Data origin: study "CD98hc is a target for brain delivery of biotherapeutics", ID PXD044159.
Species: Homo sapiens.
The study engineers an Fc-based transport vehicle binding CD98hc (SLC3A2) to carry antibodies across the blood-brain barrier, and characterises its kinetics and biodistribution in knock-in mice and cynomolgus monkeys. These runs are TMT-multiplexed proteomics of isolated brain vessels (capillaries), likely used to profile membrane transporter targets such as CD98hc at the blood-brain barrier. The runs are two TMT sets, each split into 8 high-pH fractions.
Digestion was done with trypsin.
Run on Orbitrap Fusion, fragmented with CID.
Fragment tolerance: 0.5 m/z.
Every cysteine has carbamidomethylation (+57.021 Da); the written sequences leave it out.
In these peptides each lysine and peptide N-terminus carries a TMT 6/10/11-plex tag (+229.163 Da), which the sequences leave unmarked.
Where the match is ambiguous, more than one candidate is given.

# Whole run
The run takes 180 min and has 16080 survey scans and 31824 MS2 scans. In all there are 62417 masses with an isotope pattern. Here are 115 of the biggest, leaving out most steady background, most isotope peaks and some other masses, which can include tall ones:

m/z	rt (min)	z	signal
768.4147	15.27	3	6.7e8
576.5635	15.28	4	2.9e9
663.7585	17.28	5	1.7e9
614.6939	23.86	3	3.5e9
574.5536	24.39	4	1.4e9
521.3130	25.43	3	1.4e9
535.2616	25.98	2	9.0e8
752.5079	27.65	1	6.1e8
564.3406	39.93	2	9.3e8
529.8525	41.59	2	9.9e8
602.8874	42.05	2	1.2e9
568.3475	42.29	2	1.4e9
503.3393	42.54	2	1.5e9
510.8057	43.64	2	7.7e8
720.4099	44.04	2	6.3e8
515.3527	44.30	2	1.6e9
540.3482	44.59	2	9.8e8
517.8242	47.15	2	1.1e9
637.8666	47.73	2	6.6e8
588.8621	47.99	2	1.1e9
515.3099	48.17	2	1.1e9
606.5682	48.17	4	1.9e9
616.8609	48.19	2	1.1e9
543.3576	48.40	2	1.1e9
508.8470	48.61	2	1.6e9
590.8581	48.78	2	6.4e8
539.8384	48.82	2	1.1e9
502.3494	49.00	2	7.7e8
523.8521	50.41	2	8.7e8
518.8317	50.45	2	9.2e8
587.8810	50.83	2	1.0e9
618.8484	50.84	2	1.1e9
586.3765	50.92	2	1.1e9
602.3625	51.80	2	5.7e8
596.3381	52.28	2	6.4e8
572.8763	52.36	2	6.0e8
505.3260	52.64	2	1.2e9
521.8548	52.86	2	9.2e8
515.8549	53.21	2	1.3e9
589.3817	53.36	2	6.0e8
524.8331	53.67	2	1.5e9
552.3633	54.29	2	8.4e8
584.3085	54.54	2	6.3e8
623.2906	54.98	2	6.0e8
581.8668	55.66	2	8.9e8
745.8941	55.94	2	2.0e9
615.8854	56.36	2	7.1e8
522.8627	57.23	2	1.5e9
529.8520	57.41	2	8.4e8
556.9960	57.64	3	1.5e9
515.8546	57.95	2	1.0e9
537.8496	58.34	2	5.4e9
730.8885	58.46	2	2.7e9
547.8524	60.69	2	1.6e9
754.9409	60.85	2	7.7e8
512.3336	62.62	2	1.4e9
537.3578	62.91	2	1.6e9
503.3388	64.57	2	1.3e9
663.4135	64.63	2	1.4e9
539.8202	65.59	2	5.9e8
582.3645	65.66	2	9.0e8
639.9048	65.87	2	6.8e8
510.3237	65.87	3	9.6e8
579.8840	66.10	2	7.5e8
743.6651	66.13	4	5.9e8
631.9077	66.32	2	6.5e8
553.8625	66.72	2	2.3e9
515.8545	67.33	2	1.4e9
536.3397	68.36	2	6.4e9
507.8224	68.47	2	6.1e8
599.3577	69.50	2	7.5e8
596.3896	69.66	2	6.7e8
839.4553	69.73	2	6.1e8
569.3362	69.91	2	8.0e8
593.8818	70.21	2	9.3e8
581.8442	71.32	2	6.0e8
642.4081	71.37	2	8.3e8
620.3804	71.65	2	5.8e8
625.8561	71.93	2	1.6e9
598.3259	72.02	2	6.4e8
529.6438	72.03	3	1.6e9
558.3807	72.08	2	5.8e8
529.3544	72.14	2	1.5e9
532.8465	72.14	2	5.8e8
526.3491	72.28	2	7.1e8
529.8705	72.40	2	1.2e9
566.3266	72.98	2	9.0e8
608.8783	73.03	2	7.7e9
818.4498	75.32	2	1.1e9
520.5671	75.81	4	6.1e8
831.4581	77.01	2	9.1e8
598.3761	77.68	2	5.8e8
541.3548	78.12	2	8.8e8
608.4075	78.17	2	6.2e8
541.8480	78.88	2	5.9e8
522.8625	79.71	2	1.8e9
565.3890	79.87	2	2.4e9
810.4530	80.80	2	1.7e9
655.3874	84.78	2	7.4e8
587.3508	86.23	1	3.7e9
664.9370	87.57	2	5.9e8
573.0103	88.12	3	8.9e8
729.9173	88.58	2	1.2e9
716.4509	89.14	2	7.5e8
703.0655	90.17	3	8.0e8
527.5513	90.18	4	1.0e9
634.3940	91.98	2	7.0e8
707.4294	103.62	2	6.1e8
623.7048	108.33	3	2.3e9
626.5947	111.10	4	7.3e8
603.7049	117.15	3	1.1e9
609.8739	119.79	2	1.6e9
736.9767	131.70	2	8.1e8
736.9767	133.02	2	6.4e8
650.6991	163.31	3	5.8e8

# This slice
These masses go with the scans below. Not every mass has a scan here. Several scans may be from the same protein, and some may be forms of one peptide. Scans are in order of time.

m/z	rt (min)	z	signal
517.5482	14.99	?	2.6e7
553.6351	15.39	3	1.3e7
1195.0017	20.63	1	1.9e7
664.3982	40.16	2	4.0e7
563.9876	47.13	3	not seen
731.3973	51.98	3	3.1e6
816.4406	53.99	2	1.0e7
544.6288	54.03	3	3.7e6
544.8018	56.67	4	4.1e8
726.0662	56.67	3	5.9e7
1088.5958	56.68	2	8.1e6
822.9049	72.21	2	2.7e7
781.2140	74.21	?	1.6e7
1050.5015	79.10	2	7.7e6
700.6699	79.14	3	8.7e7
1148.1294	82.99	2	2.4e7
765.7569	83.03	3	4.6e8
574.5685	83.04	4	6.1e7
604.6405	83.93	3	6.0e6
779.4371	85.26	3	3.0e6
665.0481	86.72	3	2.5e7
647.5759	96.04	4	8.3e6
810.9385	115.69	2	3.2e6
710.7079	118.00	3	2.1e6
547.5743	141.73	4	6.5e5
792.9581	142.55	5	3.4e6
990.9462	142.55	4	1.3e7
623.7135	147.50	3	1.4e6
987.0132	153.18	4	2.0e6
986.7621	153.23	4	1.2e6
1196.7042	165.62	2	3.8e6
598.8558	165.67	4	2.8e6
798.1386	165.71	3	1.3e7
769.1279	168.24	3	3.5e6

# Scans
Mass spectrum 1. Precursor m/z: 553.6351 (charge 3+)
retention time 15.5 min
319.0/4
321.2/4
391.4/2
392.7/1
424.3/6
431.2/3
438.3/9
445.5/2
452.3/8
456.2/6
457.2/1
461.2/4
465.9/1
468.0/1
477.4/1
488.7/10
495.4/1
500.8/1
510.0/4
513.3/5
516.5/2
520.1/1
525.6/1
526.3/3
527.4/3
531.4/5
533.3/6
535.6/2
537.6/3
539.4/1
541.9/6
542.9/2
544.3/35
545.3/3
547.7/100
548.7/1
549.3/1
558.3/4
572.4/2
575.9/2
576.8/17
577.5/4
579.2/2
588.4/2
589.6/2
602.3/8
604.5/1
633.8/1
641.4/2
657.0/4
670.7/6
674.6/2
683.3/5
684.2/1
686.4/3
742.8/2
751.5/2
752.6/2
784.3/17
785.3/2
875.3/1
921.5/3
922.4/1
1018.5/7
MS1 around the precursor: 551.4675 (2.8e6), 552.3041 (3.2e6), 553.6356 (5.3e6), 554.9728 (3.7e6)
Ions assigned: 456.2 is y4; 683.3 is y6 +QV; 784.3 is y7 +T; 921.5 is y8 +H; 1018.5 is y9 +P; 558.3 is y10²⁺ +P; 431.2 is b3 +GGS; 544.3 is b4 +L; 438.3 is b7²⁺ +PPH; 488.7 is b8²⁺ +T; 602.3 is b10²⁺ +QV; 526.3 is b4-H2O; 452.3 is y8-H2O²⁺ or y13-H2O³⁺; 547.7 is precursor-H2O³⁺; 457.2 is y4 M+1; 545.3 is b4 M+1; 684.2 is y6 M+1; 785.3 is y7 M+1; 922.4 is y8 M+1
First choice: GGSLPPHTQVHGSR
Match probability: 99%
Lower-ranked matches: nothing close

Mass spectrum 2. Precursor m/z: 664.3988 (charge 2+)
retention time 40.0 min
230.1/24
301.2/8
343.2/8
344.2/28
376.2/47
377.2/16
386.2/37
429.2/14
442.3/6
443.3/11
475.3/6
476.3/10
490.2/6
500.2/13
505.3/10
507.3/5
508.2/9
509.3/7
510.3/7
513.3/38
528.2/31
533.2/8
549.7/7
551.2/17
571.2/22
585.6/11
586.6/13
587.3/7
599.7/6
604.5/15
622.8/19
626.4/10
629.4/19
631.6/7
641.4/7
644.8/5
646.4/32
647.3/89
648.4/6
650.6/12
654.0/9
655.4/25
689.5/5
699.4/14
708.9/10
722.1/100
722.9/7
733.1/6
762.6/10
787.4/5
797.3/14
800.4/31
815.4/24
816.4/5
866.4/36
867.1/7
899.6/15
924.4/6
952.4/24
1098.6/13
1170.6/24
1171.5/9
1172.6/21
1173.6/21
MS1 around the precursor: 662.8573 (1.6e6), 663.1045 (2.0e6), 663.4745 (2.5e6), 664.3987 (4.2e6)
Ions assigned: 376.2 is y1 +K; 513.3 is y2 +H; 699.4 is y3 +W; 800.4 is y4 +T; 899.6 is y5 +V; 301.2 is b1 +A; 429.2 is b2 +Q; 528.2 is b3 +V; 629.4 is b4 +T; 815.4 is b5 +W; 952.4 is b6 +H; 797.3 is b5-H2O; 500.2 is a3; 787.4 is a5; 924.4 is a6; 655.4 is precursor-H2O²⁺; 377.2 is y1 M+1; 816.4 is b5 M+1
First choice: AQVTWHK
Match probability: 99%
Lower-ranked matches: nothing close

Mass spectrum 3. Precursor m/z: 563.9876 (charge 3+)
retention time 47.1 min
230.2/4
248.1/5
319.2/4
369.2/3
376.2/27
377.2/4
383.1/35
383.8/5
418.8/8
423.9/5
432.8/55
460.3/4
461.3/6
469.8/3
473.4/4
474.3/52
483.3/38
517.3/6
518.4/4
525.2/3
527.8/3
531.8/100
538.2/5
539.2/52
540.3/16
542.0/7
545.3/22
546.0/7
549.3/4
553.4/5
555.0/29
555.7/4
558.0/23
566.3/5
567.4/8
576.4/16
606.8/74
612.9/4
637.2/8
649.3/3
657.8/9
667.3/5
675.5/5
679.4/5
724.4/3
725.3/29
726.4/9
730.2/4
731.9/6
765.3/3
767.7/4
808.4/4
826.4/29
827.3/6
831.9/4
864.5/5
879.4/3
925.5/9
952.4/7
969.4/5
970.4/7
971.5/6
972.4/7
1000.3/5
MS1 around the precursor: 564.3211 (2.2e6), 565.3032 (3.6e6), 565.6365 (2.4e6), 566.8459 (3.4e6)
Ions assigned: 376.2 is y1 +K; 539.2 is y2 +Y; 725.3 is y3 +W; 826.4 is y4 +T; 925.5 is y5 +V; 566.3 is b3 +QAH; 637.2 is b4 +A; 765.3 is b5 +Q; 383.1 is b5²⁺; 864.5 is b6 +V; 432.8 is b6²⁺; 483.3 is b7²⁺ +T; 576.4 is b8²⁺ +W; 808.4 is y4-H2O; 474.3 is b7-H2O²⁺; 567.4 is b8-H2O²⁺; 538.2 is a3; 657.8 is b9²⁺ or y9-H2O²⁺; 558.0 is precursor-H2O³⁺; 377.2 is y1 M+1; 540.3 is y2 M+1; 726.4 is y3 M+1; 827.3 is y4 M+1
First choice: QAHAQVTWYK
Match probability: 99%
Lower-ranked matches: nothing close

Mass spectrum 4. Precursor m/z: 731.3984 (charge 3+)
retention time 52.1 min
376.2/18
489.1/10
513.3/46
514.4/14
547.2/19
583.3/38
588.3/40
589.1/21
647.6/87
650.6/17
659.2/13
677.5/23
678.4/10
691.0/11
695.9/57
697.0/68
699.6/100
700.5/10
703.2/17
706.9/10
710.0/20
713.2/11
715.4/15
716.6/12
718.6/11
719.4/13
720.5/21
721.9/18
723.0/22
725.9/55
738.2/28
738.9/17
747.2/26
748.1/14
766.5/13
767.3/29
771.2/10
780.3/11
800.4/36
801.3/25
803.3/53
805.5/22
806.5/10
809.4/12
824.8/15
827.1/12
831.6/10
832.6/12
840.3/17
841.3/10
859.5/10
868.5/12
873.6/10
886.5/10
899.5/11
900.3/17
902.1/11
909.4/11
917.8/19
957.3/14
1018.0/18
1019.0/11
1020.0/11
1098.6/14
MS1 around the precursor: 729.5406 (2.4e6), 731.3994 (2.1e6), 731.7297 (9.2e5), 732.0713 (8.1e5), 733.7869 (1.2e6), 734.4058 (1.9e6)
Against scan 2, the neutral mass is about 864.39 Da heavier. Recurring here: that scan's y1, y2, y3, y4 and y5.
Ions assigned: 376.2 is y1 +K; 513.3 is y2 +H; 699.6 is y3 +W; 800.4 is y4 +T; 899.5 is y5 +V; 1098.6 is y7 +AQ; 725.9 is y10²⁺ +QSH; 803.3 is y12²⁺ +PG; 902.1 is y14²⁺ +VV; 588.3 is b3 +CVV; 957.3 is b7; 583.3 is b9²⁺ +HA; 647.6 is b10²⁺ +Q; 697.0 is b11²⁺ +V; 514.4 is y2 M+1; 700.5 is y3 M+1
First choice: CVVPGQSHAQVTWHK
Match probability: 99%
Lower-ranked matches: nothing close

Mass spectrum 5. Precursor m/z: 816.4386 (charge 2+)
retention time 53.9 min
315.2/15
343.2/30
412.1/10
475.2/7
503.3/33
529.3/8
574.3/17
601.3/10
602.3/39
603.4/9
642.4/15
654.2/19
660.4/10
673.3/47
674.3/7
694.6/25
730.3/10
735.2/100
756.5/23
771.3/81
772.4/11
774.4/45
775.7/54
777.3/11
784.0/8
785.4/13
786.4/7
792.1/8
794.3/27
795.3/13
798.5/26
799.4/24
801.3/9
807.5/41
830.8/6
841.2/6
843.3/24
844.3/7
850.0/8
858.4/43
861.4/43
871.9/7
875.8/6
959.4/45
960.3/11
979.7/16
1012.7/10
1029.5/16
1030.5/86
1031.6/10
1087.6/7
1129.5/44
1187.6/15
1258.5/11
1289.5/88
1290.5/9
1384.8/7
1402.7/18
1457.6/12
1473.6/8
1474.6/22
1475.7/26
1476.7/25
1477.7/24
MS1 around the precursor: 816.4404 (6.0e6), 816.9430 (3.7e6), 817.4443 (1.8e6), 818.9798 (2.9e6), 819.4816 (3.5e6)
Ions assigned: 771.3 is y8; 858.4 is y9 +S; 959.4 is y10 +T; 1030.5 is y11 +A; 1129.5 is y12 +V; 1289.5 is y13 +C; 343.2 is b1 +L; 503.3 is b2 +C; 602.3 is b3 +V; 673.3 is b4 +A; 774.4 is b5 +T; 861.4 is b6 +S; 1029.5 is b8 +PA; 1187.6 is b10 +GT; 1258.5 is b11 +A; 1457.6 is b13 +QA; 841.2 is y9-NH3; 756.5 is b5-H2O; 315.2 is a1; 475.2 is a2; 574.3 is a3; 807.5 is precursor-H2O²⁺; 772.4 is y8 M+1; 960.3 is y10 M+1; 1031.6 is y11 M+1; 1290.5 is y13 M+1
First choice: LCVATSPAGTAQAR
Match probability: 99%
Lower-ranked matches: nothing close

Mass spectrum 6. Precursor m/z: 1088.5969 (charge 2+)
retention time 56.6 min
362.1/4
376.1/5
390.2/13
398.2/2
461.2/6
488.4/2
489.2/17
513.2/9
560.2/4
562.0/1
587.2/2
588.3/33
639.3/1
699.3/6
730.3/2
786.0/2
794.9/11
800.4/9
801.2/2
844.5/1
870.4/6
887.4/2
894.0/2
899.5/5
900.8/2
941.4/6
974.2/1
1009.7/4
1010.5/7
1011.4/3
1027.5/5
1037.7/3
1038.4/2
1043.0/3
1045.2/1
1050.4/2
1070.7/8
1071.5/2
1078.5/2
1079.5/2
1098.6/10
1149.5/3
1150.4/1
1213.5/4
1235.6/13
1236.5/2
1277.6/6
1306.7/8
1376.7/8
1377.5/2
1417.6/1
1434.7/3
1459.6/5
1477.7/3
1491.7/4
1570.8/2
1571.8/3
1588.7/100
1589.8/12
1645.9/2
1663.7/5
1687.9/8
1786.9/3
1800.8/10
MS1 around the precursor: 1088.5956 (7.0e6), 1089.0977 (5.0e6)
Relative to scan 2, the neutral mass is about 848.40 Da heavier. Recurring here: scan 2's y1, y2, y3, y4 and y5. Shifted by that mass: that scan's b1 to 1149.5 (b9 here), b2 to 1277.6 (b10 here), b3 to 1376.7 (b11 here), b4 to 1477.7 (b12 here), b5 to 1663.7 (b13 here).
Ions assigned: 376.1 is y1 +K; 513.2 is y2 +H; 699.3 is y3 +W; 800.4 is y4 +T; 899.5 is y5 +V; 1027.5 is y6 +Q; 1098.6 is y7 +A; 1235.6 is y8 +H; 1306.7 is y9 +A; 1434.7 is y10 +Q; 1491.7 is y11 +G; 1588.7 is y12 +P; 794.9 is y12²⁺; 1687.9 is y13 +V; 1786.9 is y14 +V; 390.2 is b1 +C; 489.2 is b2 +V; 588.3 is b3 +V; 870.4 is b6 +PGQ; 941.4 is b7 +A; 1078.5 is b8 +H; 1149.5 is b9 +A; 1277.6 is b10 +Q; 1376.7 is b11 +V; 1477.7 is b12 +T; 1663.7 is b13 +W; 1800.8 is b14 +H; 1010.5 is y6-NH3; 1570.8 is y12-H2O; 1571.8 is y12-NH3; 1459.6 is b12-H2O; 1645.9 is b13-H2O; 362.1 is a1; 461.2 is a2; 560.2 is a3; 801.2 is y4 M+1; 1011.4 is y6-NH3 M+1; 1150.4 is b9 M+1; 1236.5 is y8 M+1; 1377.5 is b11 M+1; 1589.8 is y12 M+1
First choice: CVVPGQAHAQVTWHK
Match probability: 99%
Lower-ranked matches: nothing close

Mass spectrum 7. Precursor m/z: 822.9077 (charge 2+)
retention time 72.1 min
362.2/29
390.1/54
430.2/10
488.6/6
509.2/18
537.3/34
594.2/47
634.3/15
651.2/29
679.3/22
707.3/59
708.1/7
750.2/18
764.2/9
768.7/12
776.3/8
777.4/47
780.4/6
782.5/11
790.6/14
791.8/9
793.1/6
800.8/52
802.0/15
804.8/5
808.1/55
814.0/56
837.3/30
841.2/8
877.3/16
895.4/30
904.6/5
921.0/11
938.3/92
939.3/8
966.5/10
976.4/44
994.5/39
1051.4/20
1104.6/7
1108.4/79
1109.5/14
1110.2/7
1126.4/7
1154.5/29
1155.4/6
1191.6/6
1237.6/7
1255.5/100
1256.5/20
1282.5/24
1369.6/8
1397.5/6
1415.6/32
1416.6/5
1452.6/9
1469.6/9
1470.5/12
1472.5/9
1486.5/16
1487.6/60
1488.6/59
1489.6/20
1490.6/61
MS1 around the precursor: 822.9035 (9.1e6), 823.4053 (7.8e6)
Ions assigned: 651.2 is y5; 750.2 is y6 +V; 837.3 is y7 +S; 938.3 is y8 +T; 1051.4 is y9 +I; 1108.4 is y10 +G; 1255.5 is y11 +F; 390.1 is b1 +C; 537.3 is b2 +F; 594.2 is b3 +G; 707.3 is b4 +I; 895.4 is b6 +TS; 994.5 is b7 +V; 1154.5 is b8 +C; 1282.5 is b9 +Q; 1369.6 is b10 +S; 1470.5 is b11 +T; 634.3 is y5-NH3; 1237.6 is y11-H2O; 877.3 is b6-H2O; 976.4 is b7-H2O; 1452.6 is b11-H2O; 362.2 is a1; 509.2 is a2; 679.3 is a4; 780.4 is a5; 966.5 is a7; 1126.4 is a8; 814.0 is precursor-H2O²⁺; 939.3 is y8 M+1; 1109.5 is y10 M+1; 1155.4 is b8 M+1; 1256.5 is y11 M+1
First choice: CFGITSVCQSTR
Match probability: 99%
Lower-ranked matches: nothing close

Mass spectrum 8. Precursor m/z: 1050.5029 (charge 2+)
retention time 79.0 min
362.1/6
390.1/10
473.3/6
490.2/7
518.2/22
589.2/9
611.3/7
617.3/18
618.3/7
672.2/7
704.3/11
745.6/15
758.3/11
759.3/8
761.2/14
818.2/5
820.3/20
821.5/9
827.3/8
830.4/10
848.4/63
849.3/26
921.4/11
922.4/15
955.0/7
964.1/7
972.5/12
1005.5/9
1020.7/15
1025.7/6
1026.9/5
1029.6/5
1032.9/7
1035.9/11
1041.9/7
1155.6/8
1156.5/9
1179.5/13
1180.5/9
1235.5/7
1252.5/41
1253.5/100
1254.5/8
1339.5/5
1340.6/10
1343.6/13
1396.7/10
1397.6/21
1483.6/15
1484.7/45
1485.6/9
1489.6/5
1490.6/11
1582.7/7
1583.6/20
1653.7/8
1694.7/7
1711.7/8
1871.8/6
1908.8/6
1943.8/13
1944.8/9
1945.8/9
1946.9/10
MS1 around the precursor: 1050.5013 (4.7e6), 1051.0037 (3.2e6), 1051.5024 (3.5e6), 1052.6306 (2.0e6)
Ions assigned: 611.3 is y4; 758.3 is y5 +F; 921.4 is y6 +Y; 1155.6 is y8 +PH; 1252.5 is y9 +P; 1339.5 is y10 +S; 1396.7 is y11 +G; 1483.6 is y12 +S; 1582.7 is y13 +V; 390.1 is b1 +C; 518.2 is b2 +Q; 617.3 is b3 +V; 704.3 is b4 +S; 761.2 is b5 +G; 848.4 is b6 +S; 1179.5 is b9 +PPH; 1489.6 is b11 +YF; 1235.5 is y9-NH3; 830.4 is b6-H2O; 1908.8 is b14-NH3; 362.1 is a1; 490.2 is a2; 589.2 is a3; 820.3 is a6; 618.3 is b3 M+1; 849.3 is b6 M+1; 1180.5 is b9 M+1
First choice: CQVSGSPPHYFYWSR
Match probability: 99%
Lower-ranked matches: nothing close

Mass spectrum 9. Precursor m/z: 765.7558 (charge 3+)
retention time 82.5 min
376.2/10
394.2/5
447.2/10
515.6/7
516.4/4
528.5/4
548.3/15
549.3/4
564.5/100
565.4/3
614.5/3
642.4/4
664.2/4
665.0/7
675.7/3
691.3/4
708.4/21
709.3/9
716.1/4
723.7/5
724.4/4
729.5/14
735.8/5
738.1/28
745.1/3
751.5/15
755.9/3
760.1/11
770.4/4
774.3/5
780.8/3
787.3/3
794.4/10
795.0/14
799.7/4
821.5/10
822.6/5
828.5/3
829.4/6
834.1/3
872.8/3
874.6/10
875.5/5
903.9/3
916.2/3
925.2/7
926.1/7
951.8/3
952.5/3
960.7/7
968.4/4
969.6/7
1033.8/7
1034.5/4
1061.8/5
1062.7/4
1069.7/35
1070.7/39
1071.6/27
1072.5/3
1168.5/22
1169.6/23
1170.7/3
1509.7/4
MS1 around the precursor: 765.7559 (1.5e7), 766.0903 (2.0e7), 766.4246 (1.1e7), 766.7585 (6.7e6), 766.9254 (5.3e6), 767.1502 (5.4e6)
Ions assigned: 376.2 is y1 +K; 447.2 is y2 +A; 548.3 is y3 +T; 708.4 is y4 +C; 821.5 is y5 +I; 968.4 is y6 +F; 1069.7 is y7 +T; 1168.5 is y8 +V; 642.4 is y9²⁺ +D; 926.1 is y15²⁺; 787.3 is b5; 394.2 is b5²⁺; 564.5 is b9²⁺; 738.1 is b12²⁺ +VTF; 794.4 is b13²⁺ +I; 874.6 is b14²⁺ +C; 925.2 is b15²⁺ +T; 960.7 is b16²⁺ +A; 691.3 is y4-NH3; 770.4 is b5-NH3; 760.1 is precursor-H2O³⁺; 549.3 is y3 M+1; 709.3 is y4 M+1; 822.6 is y5 M+1
First choice: SQSVRPGADVTFICTAK
Match probability: 99%
Lower-ranked matches: nothing close

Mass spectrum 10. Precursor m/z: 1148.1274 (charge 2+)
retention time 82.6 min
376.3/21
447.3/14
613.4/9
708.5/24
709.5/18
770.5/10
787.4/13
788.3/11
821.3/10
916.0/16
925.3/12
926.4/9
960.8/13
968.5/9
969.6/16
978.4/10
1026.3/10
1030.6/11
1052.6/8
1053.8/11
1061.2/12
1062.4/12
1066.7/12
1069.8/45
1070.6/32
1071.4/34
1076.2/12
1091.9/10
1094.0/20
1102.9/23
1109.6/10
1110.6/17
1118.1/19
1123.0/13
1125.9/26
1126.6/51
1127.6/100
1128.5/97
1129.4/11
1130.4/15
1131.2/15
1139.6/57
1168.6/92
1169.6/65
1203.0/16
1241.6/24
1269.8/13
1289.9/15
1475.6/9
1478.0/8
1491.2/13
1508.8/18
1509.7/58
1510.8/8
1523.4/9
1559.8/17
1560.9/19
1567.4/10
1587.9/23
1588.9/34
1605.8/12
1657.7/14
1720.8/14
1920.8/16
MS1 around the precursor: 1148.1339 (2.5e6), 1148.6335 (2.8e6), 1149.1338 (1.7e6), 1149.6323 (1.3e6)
The same neutral mass as scan 9, in a different charge state and at about the same time. The peaks in common include that scan's b5, y1, y2, y4, y6 and y8.
Ions assigned: 376.3 is y1 +K; 447.3 is y2 +A; 708.5 is y4 +CT; 968.5 is y6 +FI; 1168.6 is y8 +VT; 1508.8 is y12; 787.4 is b5; 1127.6 is b9; 1587.9 is b13; 1052.6 is y7-NH3; 613.4 is b4-H2O; 770.5 is b5-NH3; 1109.6 is b9-H2O; 1110.6 is b9-NH3; 1169.6 is y8 M+1
First choice: SQSVRPGADVTFICTAK
Match probability: 99%
Lower-ranked matches: nothing close

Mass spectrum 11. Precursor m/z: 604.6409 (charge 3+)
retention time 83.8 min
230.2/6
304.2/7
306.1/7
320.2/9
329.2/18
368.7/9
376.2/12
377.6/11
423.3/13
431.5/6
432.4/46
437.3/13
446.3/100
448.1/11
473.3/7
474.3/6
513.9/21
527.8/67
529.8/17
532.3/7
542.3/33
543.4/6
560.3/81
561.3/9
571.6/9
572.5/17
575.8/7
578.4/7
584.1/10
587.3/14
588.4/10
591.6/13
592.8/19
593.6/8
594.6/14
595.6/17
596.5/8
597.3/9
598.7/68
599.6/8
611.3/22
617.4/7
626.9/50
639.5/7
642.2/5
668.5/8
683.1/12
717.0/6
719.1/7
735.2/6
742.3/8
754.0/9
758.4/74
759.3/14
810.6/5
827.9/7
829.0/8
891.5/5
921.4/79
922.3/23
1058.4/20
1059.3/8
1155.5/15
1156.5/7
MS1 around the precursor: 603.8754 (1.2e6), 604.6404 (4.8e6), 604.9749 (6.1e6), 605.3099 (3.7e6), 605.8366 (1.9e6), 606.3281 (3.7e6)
Compared with scan 8, this peptide measures about 288.09 Da lighter. Shared peaks include scan 8's y4, y5, y6 and y8. Shifted by that mass: that scan's b3 to 329.2 (b1 here), b5 to 473.3 (b3 here), b6 to 560.3 (b4 here), b9 to 891.5 (b7 here).
Ions assigned: 448.1 is y3 +WSR; 611.3 is y4 +Y; 306.1 is y4²⁺; 758.4 is y5 +F; 921.4 is y6 +Y; 1058.4 is y7 +H; 529.8 is y7²⁺; 1155.5 is y8 +P; 578.4 is y8²⁺; 626.9 is y9²⁺ +P; 742.3 is y12²⁺ +SGS; 329.2 is b1 +V; 473.3 is b3 +SG; 560.3 is b4 +S; 377.6 is b6²⁺ +PP; 891.5 is b7 +H; 446.3 is b7²⁺; 527.8 is b8²⁺ +Y; 683.1 is b10²⁺ +FY; 542.3 is b4-H2O; 368.7 is b6-H2O²⁺; 437.3 is b7-H2O²⁺; 532.3 is a4; 598.7 is precursor-H2O³⁺; 543.4 is b4-H2O M+1; 561.3 is b4 M+1; 759.3 is y5 M+1; 922.3 is y6 M+1; 1059.3 is y7 M+1; 1156.5 is y8 M+1
First choice: VSGSPPHYFYWSR
Match probability: 99%
Lower-ranked matches: nothing close

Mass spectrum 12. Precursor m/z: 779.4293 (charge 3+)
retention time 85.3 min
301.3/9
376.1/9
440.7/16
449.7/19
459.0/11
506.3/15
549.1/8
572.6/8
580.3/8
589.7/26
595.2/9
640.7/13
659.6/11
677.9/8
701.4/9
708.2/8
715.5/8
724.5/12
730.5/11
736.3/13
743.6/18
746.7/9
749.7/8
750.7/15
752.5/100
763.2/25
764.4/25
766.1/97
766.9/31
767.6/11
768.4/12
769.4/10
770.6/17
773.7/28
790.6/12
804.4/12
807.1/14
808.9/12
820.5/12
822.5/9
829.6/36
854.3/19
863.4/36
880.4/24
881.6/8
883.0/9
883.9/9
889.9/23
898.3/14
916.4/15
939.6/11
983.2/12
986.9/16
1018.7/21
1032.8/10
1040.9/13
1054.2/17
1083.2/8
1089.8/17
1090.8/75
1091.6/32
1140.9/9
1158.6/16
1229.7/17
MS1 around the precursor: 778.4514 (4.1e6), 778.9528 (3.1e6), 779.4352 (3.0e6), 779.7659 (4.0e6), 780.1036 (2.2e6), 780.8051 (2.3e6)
Ions assigned: 880.4 is y8; 804.4 is y15²⁺; 883.0 is y17²⁺ +SA; 939.6 is y18²⁺ +I; 983.2 is y19²⁺ +S; 1018.7 is y20²⁺ +A; 301.3 is b1 +A; 730.5 is b6; 829.6 is b7 +V; 916.4 is b8 +S; 1158.6 is b10 +LE; 708.2 is y6-H2O; 863.4 is y8-NH3; 773.7 is precursor-H2O³⁺
First choice: AASISAVSLEVAQPGPSNRPR
Match probability: 90%
Lower-ranked matches: nothing close

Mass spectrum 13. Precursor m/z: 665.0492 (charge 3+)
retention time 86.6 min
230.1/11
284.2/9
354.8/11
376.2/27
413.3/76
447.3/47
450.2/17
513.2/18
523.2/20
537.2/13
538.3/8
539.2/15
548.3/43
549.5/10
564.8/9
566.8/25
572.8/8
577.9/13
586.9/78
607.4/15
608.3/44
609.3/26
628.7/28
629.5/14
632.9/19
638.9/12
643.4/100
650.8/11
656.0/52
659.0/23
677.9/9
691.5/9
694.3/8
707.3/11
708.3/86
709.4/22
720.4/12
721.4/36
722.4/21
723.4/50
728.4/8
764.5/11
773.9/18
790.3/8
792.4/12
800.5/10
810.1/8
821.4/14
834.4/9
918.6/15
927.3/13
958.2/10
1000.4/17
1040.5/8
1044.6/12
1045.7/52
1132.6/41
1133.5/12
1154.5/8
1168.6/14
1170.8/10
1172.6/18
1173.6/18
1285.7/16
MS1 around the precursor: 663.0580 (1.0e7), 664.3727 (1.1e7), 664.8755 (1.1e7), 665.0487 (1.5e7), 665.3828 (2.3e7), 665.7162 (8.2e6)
Compared with scan 10, the neutral mass is about 302.11 Da lighter. Recurring here: scan 10's y1, y2, y4 and y8. Shifted by that mass: that scan's b13 to 1285.7 (b10 here).
Ions assigned: 376.2 is y1 +K; 447.3 is y2 +A; 548.3 is y3 +T; 708.3 is y4 +C; 354.8 is y4²⁺; 821.4 is y5 +I; 1168.6 is y8 +VTF; 677.9 is y10²⁺ +AD; 413.3 is b6²⁺; 513.2 is b8²⁺ +VT; 1172.6 is b9 +F; 586.9 is b9²⁺; 1285.7 is b10 +I; 643.4 is b10²⁺; 723.4 is b11²⁺ +C; 773.9 is b12²⁺ +T; 1154.5 is b9-H2O; 577.9 is b9-H2O²⁺; 800.5 is b13-H2O²⁺; 659.0 is precursor-H2O³⁺; 549.5 is y3 M+1; 709.4 is y4 M+1
First choice: VRPGADVTFICTAK
Match probability: 99%
Lower-ranked matches: nothing close

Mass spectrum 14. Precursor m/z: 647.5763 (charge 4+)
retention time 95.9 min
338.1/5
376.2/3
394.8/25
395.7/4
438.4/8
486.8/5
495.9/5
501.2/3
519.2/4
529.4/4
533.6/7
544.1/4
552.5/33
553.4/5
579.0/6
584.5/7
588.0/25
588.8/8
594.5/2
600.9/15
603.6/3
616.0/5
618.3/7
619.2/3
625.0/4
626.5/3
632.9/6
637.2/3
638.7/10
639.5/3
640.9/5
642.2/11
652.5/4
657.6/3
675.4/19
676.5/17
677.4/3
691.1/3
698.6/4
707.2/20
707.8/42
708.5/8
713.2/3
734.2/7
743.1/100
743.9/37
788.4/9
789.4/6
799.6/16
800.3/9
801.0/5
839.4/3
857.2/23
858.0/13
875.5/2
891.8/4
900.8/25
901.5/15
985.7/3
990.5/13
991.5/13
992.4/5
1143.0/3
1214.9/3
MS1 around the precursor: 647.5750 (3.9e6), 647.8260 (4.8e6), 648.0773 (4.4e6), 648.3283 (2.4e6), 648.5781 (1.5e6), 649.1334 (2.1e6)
Ions assigned: 584.5 is y11²⁺; 642.2 is y12²⁺ +D; 707.8 is y13²⁺ +M; 743.1 is y14²⁺ +A; 799.6 is y15²⁺ +I; 857.2 is y16²⁺ +D; 900.8 is y17²⁺ +S; 600.9 is y17³⁺; 638.7 is y18³⁺ +L; 985.7 is y19²⁺ +G; 519.2 is b3 +MAS; 618.3 is b4 +V; 675.4 is b5 +G; 788.4 is b6 +L; 394.8 is b6²⁺; 875.5 is b7 +S; 990.5 is b8 +D; 552.5 is b9²⁺ +I; 588.0 is b10²⁺ +A; 619.2 is b4 M+1; 789.4 is b6 M+1
First choice: MASVGLSDIAMDTTVTHATSHGR
Match probability: 99%
Lower-ranked matches: nothing close

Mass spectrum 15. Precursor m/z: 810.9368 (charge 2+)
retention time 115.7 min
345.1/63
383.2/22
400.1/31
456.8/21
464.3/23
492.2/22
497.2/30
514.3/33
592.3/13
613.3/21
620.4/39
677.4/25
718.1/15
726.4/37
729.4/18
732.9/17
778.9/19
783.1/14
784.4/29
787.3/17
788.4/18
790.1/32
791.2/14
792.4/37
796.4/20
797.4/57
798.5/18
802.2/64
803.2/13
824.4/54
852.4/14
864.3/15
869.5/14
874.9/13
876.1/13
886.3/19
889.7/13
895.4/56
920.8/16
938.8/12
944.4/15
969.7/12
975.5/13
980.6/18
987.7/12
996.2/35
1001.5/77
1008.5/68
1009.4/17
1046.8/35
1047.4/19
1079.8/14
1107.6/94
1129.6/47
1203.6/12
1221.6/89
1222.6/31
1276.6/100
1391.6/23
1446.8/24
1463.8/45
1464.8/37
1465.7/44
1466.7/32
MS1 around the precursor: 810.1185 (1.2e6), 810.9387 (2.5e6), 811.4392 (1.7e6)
Ions assigned: 400.1 is y3 +PQR; 514.3 is y4 +N; 613.3 is y5 +V; 726.4 is y6 +L; 797.4 is y7 +A; 944.4 is y8 +F; 1001.5 is y9 +G; 1129.6 is y10 +Q; 1276.6 is y11 +F; 345.1 is b1 +D; 492.2 is b2 +F; 620.4 is b3 +Q; 677.4 is b4 +G; 824.4 is b5 +F; 895.4 is b6 +A; 1008.5 is b7 +L; 1107.6 is b8 +V; 1221.6 is b9 +N; 1446.8 is b11 +PQ; 383.2 is y3-NH3; 497.2 is y4-NH3; 1203.6 is b9-H2O; 464.3 is a2; 592.3 is a3; 796.4 is a5; 802.2 is precursor-H2O²⁺; 798.5 is y7 M+1; 1009.4 is b7 M+1; 1222.6 is b9 M+1
First choice: DFQGFALVNPQR
Match probability: 99%
Lower-ranked matches: nothing close

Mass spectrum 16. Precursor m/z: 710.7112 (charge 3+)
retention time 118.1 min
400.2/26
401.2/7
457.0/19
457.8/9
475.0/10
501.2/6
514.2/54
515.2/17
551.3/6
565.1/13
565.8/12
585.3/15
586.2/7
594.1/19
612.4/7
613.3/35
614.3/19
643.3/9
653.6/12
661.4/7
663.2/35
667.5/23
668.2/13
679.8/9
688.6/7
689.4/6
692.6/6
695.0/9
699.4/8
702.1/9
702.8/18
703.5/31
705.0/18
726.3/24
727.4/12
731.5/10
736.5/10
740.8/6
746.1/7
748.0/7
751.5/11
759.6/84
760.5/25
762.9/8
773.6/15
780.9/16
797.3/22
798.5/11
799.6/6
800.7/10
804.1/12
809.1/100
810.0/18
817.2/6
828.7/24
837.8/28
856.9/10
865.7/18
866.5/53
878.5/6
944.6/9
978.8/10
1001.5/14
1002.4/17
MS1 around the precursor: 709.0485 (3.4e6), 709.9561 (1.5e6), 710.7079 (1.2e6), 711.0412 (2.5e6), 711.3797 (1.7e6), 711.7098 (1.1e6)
Relative to scan 15, this peptide measures about 509.25 Da heavier. Recurring here: that scan's y3, y5, y6, y7 and y8.
Ions assigned: 400.2 is y3 +PQR; 613.3 is y5 +VN; 726.3 is y6 +L; 797.3 is y7 +A; 944.6 is y8 +F; 773.6 is y14²⁺; 585.3 is b3 +HFA; 667.5 is b10²⁺; 702.8 is b11²⁺ +A; 759.6 is b12²⁺ +L; 514.2 is y4 or b2; 565.1 is y10²⁺ or b8²⁺; 809.1 is y15²⁺ or b13²⁺; 1001.5 is b7 or y9; 401.2 is y3 M+1; 586.2 is b3 M+1; 727.4 is y6 M+1; 798.5 is y7 M+1
First choice: HFAPGDFQGFALVNPQR
Match probability: 99%
Lower-ranked matches: nothing close

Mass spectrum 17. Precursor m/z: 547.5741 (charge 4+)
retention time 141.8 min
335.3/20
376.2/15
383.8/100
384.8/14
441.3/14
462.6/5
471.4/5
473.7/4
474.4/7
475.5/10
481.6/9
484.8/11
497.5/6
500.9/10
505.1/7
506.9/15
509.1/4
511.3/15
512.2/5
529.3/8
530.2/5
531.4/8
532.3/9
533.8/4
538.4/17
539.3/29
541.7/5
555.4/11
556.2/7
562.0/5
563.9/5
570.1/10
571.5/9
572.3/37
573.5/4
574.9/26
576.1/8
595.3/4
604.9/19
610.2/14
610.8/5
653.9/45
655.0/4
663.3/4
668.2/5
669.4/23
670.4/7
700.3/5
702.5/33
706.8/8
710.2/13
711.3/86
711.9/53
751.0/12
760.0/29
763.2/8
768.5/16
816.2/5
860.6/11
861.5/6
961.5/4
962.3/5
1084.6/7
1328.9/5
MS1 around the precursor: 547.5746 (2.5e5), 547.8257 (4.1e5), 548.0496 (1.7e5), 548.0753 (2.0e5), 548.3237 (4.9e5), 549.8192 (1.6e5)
Ions assigned: 376.2 is y1 +K; 475.5 is y2 +V; 572.3 is y3 +P; 383.8 is y5²⁺ +PP; 531.4 is y8²⁺ +D[+21.9819]AS; 574.9 is y9²⁺ +S; 610.2 is y10²⁺ +A; 653.9 is y11²⁺ +S; 710.2 is y12²⁺ +L; 471.4 is b2 +IQ; 768.5 is b5 +VVV; 441.3 is b6²⁺ +L; 484.8 is b7²⁺ +S; 563.9 is b9²⁺ +AS; 711.3 is b12²⁺ +D[+21.9819]AS; 511.3 is b8-H2O²⁺; 702.5 is b12-H2O²⁺; 335.3 is y4²⁺ or b4²⁺; 669.4 is y4 or b4; 751.0 is b13-H2O²⁺ or y13-H2O²⁺; 760.0 is y13²⁺ or b13²⁺; 573.5 is y3 M+1
First choice: IQVVVLSASDASPPPVK with a sodium ion in place of a proton (+21.982 Da); the site is not settled
Match probability: 90%
Lower-ranked matches: nothing close

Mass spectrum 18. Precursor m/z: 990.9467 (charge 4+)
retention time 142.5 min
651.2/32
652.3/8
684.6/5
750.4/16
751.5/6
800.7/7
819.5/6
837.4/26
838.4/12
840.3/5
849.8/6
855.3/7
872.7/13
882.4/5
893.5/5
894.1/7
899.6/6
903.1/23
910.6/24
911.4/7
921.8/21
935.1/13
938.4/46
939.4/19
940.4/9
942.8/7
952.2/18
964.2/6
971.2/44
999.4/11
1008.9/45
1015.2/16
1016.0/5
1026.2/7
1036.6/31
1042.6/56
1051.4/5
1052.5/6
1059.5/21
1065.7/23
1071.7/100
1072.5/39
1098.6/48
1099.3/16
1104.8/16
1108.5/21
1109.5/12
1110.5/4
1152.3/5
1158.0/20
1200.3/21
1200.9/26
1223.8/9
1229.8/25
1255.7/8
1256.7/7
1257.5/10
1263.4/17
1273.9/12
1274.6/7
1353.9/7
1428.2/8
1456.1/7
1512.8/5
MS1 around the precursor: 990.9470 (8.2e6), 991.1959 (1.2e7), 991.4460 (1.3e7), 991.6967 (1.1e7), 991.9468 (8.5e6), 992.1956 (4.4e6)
Against scan 7, this peptide measures about 2315.96 Da heavier. Shared peaks include that scan's y5, y6, y7, y8, y9, y10 and y11.
Ions assigned: 651.2 is y5; 750.4 is y6 +V; 837.4 is y7 +S; 938.4 is y8 +T; 1051.4 is y9 +I; 1108.5 is y10 +G; 1255.7 is y11 +F; 910.6 is y15²⁺; 899.6 is b14²⁺; 935.1 is b15²⁺ +A; 1015.2 is b16²⁺ +C; 1071.7 is b17²⁺ +L; 1273.9 is b20²⁺ +PCF; 1353.9 is b21²⁺ +C; 971.2 is b23³⁺ +FG; 1008.9 is b24³⁺ +I; 819.5 is y7-H2O; 1200.3 is b19²⁺ or b29³⁺; 652.3 is y5 M+1; 751.5 is y6 M+1; 838.4 is y7 M+1; 939.4 is y8 M+1; 1109.5 is y10 M+1; 1256.7 is y11 M+1
First choice: GPCPDGHFYLEHSAACLPCFCFGITSVCQSTR
Match probability: 90%
Lower-ranked matches: nothing close

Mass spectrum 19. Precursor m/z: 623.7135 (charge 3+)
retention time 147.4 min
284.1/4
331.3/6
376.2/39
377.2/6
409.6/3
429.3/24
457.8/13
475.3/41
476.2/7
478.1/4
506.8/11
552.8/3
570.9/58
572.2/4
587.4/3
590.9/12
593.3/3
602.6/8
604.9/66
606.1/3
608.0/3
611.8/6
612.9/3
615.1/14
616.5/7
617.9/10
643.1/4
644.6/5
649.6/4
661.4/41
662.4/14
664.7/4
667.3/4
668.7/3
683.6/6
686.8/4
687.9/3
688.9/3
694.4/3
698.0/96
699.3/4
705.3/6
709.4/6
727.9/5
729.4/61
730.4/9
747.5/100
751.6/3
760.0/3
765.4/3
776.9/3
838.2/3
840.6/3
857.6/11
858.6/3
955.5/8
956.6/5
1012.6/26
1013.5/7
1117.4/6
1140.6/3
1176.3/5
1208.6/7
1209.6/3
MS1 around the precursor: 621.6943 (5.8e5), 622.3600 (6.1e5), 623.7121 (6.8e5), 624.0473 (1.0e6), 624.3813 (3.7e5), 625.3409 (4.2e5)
Ions assigned: 376.2 is y1 +K; 475.3 is y2 +V; 661.4 is y3 +W; 857.6 is y5 +PV; 429.3 is y5²⁺; 457.8 is y6²⁺ +G; 1140.6 is y8 +PE; 570.9 is y8²⁺; 616.5 is b4; 729.4 is b5 +L; 955.5 is b7 +PE; 1012.6 is b8 +G; 506.8 is b8²⁺; 1208.6 is b10 +PV; 604.9 is b10²⁺; 698.0 is b11²⁺ +W; 747.5 is b12²⁺ +V; 617.9 is precursor-H2O³⁺; 377.2 is y1 M+1; 476.2 is y2 M+1; 662.4 is y3 M+1; 730.4 is b5 M+1; 858.6 is y5 M+1; 956.6 is b7 M+1; 1013.5 is b8 M+1; 1209.6 is b10 M+1
First choice: TVSVLPEGPVWVK
Match probability: 99%
Lower-ranked matches: nothing close

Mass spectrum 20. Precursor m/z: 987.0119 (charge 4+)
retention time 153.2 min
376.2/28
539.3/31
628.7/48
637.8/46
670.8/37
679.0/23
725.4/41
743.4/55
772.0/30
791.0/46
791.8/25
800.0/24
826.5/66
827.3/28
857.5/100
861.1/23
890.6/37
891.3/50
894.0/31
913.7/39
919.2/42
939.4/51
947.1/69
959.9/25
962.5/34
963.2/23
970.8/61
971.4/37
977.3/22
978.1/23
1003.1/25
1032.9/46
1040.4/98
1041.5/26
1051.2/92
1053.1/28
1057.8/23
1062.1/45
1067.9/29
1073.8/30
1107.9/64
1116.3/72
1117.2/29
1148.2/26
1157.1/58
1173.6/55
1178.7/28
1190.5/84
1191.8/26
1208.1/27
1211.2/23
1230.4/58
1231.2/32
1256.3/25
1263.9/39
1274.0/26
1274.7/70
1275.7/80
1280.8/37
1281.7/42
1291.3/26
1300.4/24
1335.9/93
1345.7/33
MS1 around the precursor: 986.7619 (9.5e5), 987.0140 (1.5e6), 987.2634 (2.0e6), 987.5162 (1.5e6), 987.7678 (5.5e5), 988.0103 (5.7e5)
Ions assigned: 376.2 is y1 +K; 539.3 is y2 +Y; 725.4 is y3 +W; 826.5 is y4 +T; 939.4 is y5 +I; 1040.4 is y6 +T; 1274.7 is y8 +PH; 1345.7 is y9 +A; 1116.3 is y17²⁺; 1173.6 is y18²⁺ +D; 1280.8 is y20²⁺ +TL; 891.3 is b7; 1190.5 is b10 +LAN[+0.9840]; 743.4 is b13²⁺ +GHT; 800.0 is b14²⁺ +L; 857.5 is b15²⁺ +D; 913.7 is b16²⁺ +L; 970.8 is b17²⁺ +N; 1051.2 is b18²⁺ +C; 1107.9 is b19²⁺ +L; 1157.1 is b20²⁺ +V; 1300.4 is b23²⁺ +ASQ; 1335.9 is b24²⁺ +A; 1073.8 is b29³⁺; 827.3 is y4 M+1; 1041.5 is y6 M+1
First choice: IESSSASLAN[+0.9840]GHTLDLNCLVASQAPHTITWYK as its M+1 isotope
Match probability: 90%
Lower-ranked matches: nothing close

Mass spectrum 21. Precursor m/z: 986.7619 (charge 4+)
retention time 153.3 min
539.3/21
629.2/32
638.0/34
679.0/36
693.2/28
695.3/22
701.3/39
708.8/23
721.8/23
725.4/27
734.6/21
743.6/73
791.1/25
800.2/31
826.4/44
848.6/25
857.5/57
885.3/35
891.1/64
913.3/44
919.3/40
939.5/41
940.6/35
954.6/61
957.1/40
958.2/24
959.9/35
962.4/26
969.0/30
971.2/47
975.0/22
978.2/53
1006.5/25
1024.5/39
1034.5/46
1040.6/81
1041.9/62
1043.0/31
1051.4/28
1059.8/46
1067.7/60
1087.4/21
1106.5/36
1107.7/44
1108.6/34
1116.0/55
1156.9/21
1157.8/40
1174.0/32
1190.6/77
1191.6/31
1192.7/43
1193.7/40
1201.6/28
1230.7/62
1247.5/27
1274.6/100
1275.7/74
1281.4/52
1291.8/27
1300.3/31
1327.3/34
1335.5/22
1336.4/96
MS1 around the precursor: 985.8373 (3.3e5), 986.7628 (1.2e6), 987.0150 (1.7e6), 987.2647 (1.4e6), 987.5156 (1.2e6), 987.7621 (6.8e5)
Ions assigned: 539.3 is y2 +YK; 725.4 is y3 +W; 826.4 is y4 +T; 939.5 is y5 +I; 1040.6 is y6 +T; 1274.6 is y8 +PH; 1116.0 is y17²⁺; 1174.0 is y18²⁺ +D; 1190.6 is b10; 1247.5 is b11 +G; 857.5 is b15²⁺; 971.2 is b17²⁺ +LN; 1051.4 is b18²⁺ +C; 1107.7 is b19²⁺ +L; 1156.9 is b20²⁺ +V; 1192.7 is b21²⁺ +A; 1300.3 is b23²⁺ +SQ; 1335.5 is b24²⁺ +A; 962.4 is b17-NH3²⁺ or b17-H2O²⁺; 1191.6 is b10 M+1; 1275.7 is y8 M+1
First choice: IESSSASLAN[+0.9840]GHTLDLNCLVASQAPHTITWYK
Match probability: 85%
Lower-ranked matches: nothing close

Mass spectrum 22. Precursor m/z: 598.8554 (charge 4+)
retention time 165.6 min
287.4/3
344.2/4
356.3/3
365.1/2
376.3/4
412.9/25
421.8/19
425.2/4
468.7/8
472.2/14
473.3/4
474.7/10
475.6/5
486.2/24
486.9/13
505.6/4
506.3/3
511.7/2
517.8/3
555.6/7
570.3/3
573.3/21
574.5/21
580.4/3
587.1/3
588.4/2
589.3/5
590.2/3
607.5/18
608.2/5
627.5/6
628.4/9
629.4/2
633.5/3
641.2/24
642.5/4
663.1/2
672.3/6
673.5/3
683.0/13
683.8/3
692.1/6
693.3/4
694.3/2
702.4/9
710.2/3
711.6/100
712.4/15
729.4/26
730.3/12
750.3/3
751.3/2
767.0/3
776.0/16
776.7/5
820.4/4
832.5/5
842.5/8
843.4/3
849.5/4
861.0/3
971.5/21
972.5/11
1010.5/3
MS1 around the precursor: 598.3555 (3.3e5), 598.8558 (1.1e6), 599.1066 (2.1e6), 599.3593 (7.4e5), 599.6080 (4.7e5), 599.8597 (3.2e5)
Ions assigned: 472.2 is y4; 573.3 is y5 +T; 672.3 is y6 +V; 729.4 is y7 +G; 1010.5 is y10 +PAL; 627.5 is y13²⁺ +GSV; 711.6 is y15²⁺ +PA; 628.4 is b4; 971.5 is b7 +TIE; 486.2 is b7²⁺; 861.0 is b16²⁺; 702.4 is y15-H2O²⁺; 683.0 is b12-H2O²⁺; 421.8 is y8²⁺ or b6²⁺; 776.0 is y16²⁺ or b14²⁺; 473.3 is y4 M+1; 629.4 is b4 M+1; 673.5 is y6 M+1; 730.3 is y7 M+1; 972.5 is b7 M+1
First choice: SVLVTIEPAGSVPALGVTPTVR
Match probability: 99%
Lower-ranked matches: nothing close

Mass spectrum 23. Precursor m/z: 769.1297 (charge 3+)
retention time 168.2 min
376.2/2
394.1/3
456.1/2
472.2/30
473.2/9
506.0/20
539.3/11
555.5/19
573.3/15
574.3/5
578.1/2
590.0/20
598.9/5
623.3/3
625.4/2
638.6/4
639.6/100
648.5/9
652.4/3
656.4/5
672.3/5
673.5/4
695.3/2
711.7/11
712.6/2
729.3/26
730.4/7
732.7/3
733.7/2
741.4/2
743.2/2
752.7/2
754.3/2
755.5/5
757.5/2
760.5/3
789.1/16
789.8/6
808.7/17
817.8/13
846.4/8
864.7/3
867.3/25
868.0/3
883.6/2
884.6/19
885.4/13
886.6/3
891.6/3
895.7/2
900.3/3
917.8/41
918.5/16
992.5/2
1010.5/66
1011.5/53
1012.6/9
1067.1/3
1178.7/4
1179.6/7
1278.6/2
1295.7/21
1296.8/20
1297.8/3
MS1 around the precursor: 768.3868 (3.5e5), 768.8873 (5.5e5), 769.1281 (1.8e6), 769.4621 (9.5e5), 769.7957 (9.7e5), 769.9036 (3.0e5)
Against scan 22, the neutral mass is about 87.03 Da lighter. Recurring here: scan 22's y4, y5, y6, y7, y10 and y15²⁺. Shifted by that mass, divided by the ion's charge: scan 22's b7 to 884.6 (b6 here), b16²⁺ to 817.8 (b15²⁺ here).
Ions assigned: 472.2 is y4; 573.3 is y5 +T; 672.3 is y6 +V; 729.3 is y7 +G; 1010.5 is y10 +PAL; 506.0 is y10²⁺; 555.5 is y11²⁺ +V; 711.7 is y15²⁺; 755.5 is b5; 884.6 is b6 +E; 1295.7 is b11; 648.5 is b11²⁺; 789.1 is b14²⁺ +PAL; 817.8 is b15²⁺ +G; 867.3 is b16²⁺ +V; 917.8 is b17²⁺ +T; 992.5 is y10-H2O; 639.6 is b11-H2O²⁺; 808.7 is b15-H2O²⁺; 590.0 is b10-H2O²⁺ or y12-H2O²⁺; 473.2 is y4 M+1; 574.3 is y5 M+1; 730.4 is y7 M+1; 885.4 is b6 M+1; 1011.5 is y10 M+1; 1296.8 is b11 M+1
First choice: VLVTIEPAGSVPALGVTPTVR
Match probability: 90%
Lower-ranked matches: nothing close

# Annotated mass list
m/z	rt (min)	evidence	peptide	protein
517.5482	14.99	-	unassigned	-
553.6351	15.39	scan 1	GGSLPPHTQVHGSR	HSPG2
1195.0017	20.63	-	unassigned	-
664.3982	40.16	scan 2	AQVTWHK	HSPG2
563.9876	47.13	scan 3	QAHAQVTWYK	HSPG2
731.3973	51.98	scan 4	CVVPGQSHAQVTWHK	HSPG2
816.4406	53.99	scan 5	LCVATSPAGTAQAR	HSPG2
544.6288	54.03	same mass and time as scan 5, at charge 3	LCVATSPAGTAQAR	HSPG2
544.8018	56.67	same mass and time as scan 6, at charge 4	CVVPGQAHAQVTWHK	HSPG2
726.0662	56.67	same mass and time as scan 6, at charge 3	CVVPGQAHAQVTWHK	HSPG2
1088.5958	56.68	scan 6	CVVPGQAHAQVTWHK	HSPG2
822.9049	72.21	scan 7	CFGITSVCQSTR	HSPG2
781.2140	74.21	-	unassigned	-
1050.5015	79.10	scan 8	CQVSGSPPHYFYWSR	HSPG2
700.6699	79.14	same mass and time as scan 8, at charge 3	CQVSGSPPHYFYWSR	HSPG2
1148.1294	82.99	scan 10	SQSVRPGADVTFICTAK	HSPG2
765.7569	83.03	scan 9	SQSVRPGADVTFICTAK	HSPG2
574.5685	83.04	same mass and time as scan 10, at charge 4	SQSVRPGADVTFICTAK	HSPG2
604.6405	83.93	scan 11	VSGSPPHYFYWSR	HSPG2
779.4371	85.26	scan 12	AASISAVSLEVAQPGPSNRPR	HSPG2
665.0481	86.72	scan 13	VRPGADVTFICTAK	HSPG2
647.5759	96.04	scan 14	MASVGLSDIAMDTTVTHATSHGR	HSPG2
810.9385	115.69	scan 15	DFQGFALVNPQR	HSPG2
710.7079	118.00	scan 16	HFAPGDFQGFALVNPQR	HSPG2
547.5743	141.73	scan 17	IQVVVLSASDASPPPVK + a sodium ion in place of a proton (+21.982 Da) (site open)	HSPG2
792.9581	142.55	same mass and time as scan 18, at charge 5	GPCPDGHFYLEHSAACLPCFCFGITSVCQSTR	HSPG2
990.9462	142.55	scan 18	GPCPDGHFYLEHSAACLPCFCFGITSVCQSTR	HSPG2
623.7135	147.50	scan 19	TVSVLPEGPVWVK	HSPG2
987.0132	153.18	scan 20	IESSSASLAN[+0.9840]GHTLDLNCLVASQAPHTITWYK as its M+1 isotope	HSPG2
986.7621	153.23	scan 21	IESSSASLAN[+0.9840]GHTLDLNCLVASQAPHTITWYK	HSPG2
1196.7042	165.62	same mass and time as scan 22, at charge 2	SVLVTIEPAGSVPALGVTPTVR	HSPG2
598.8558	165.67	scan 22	SVLVTIEPAGSVPALGVTPTVR	HSPG2
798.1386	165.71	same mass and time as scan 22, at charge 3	SVLVTIEPAGSVPALGVTPTVR	HSPG2
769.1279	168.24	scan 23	VLVTIEPAGSVPALGVTPTVR	HSPG2

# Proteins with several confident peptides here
- Scans 1, 2, 3, 4, 5, 6, 7, 8, 9, 10, 11, 12, 13, 14, 15, 16, 17, 18, 19, 20, 21, 22 and 23: 21 peptides of Basement membrane-specific heparan sulfate proteoglycan core protein (HSPG2, P98160). These scans cover residues 503-534, 702-724, 1347-1363, 1503-1523, 1698-1712, 1780-1796, 2024-2054, 2088-2101, 2173-2187, 2271-2280, 2362-2376, 2419-2440, 2538-2569 and 3113-3125 of its 4391 residues.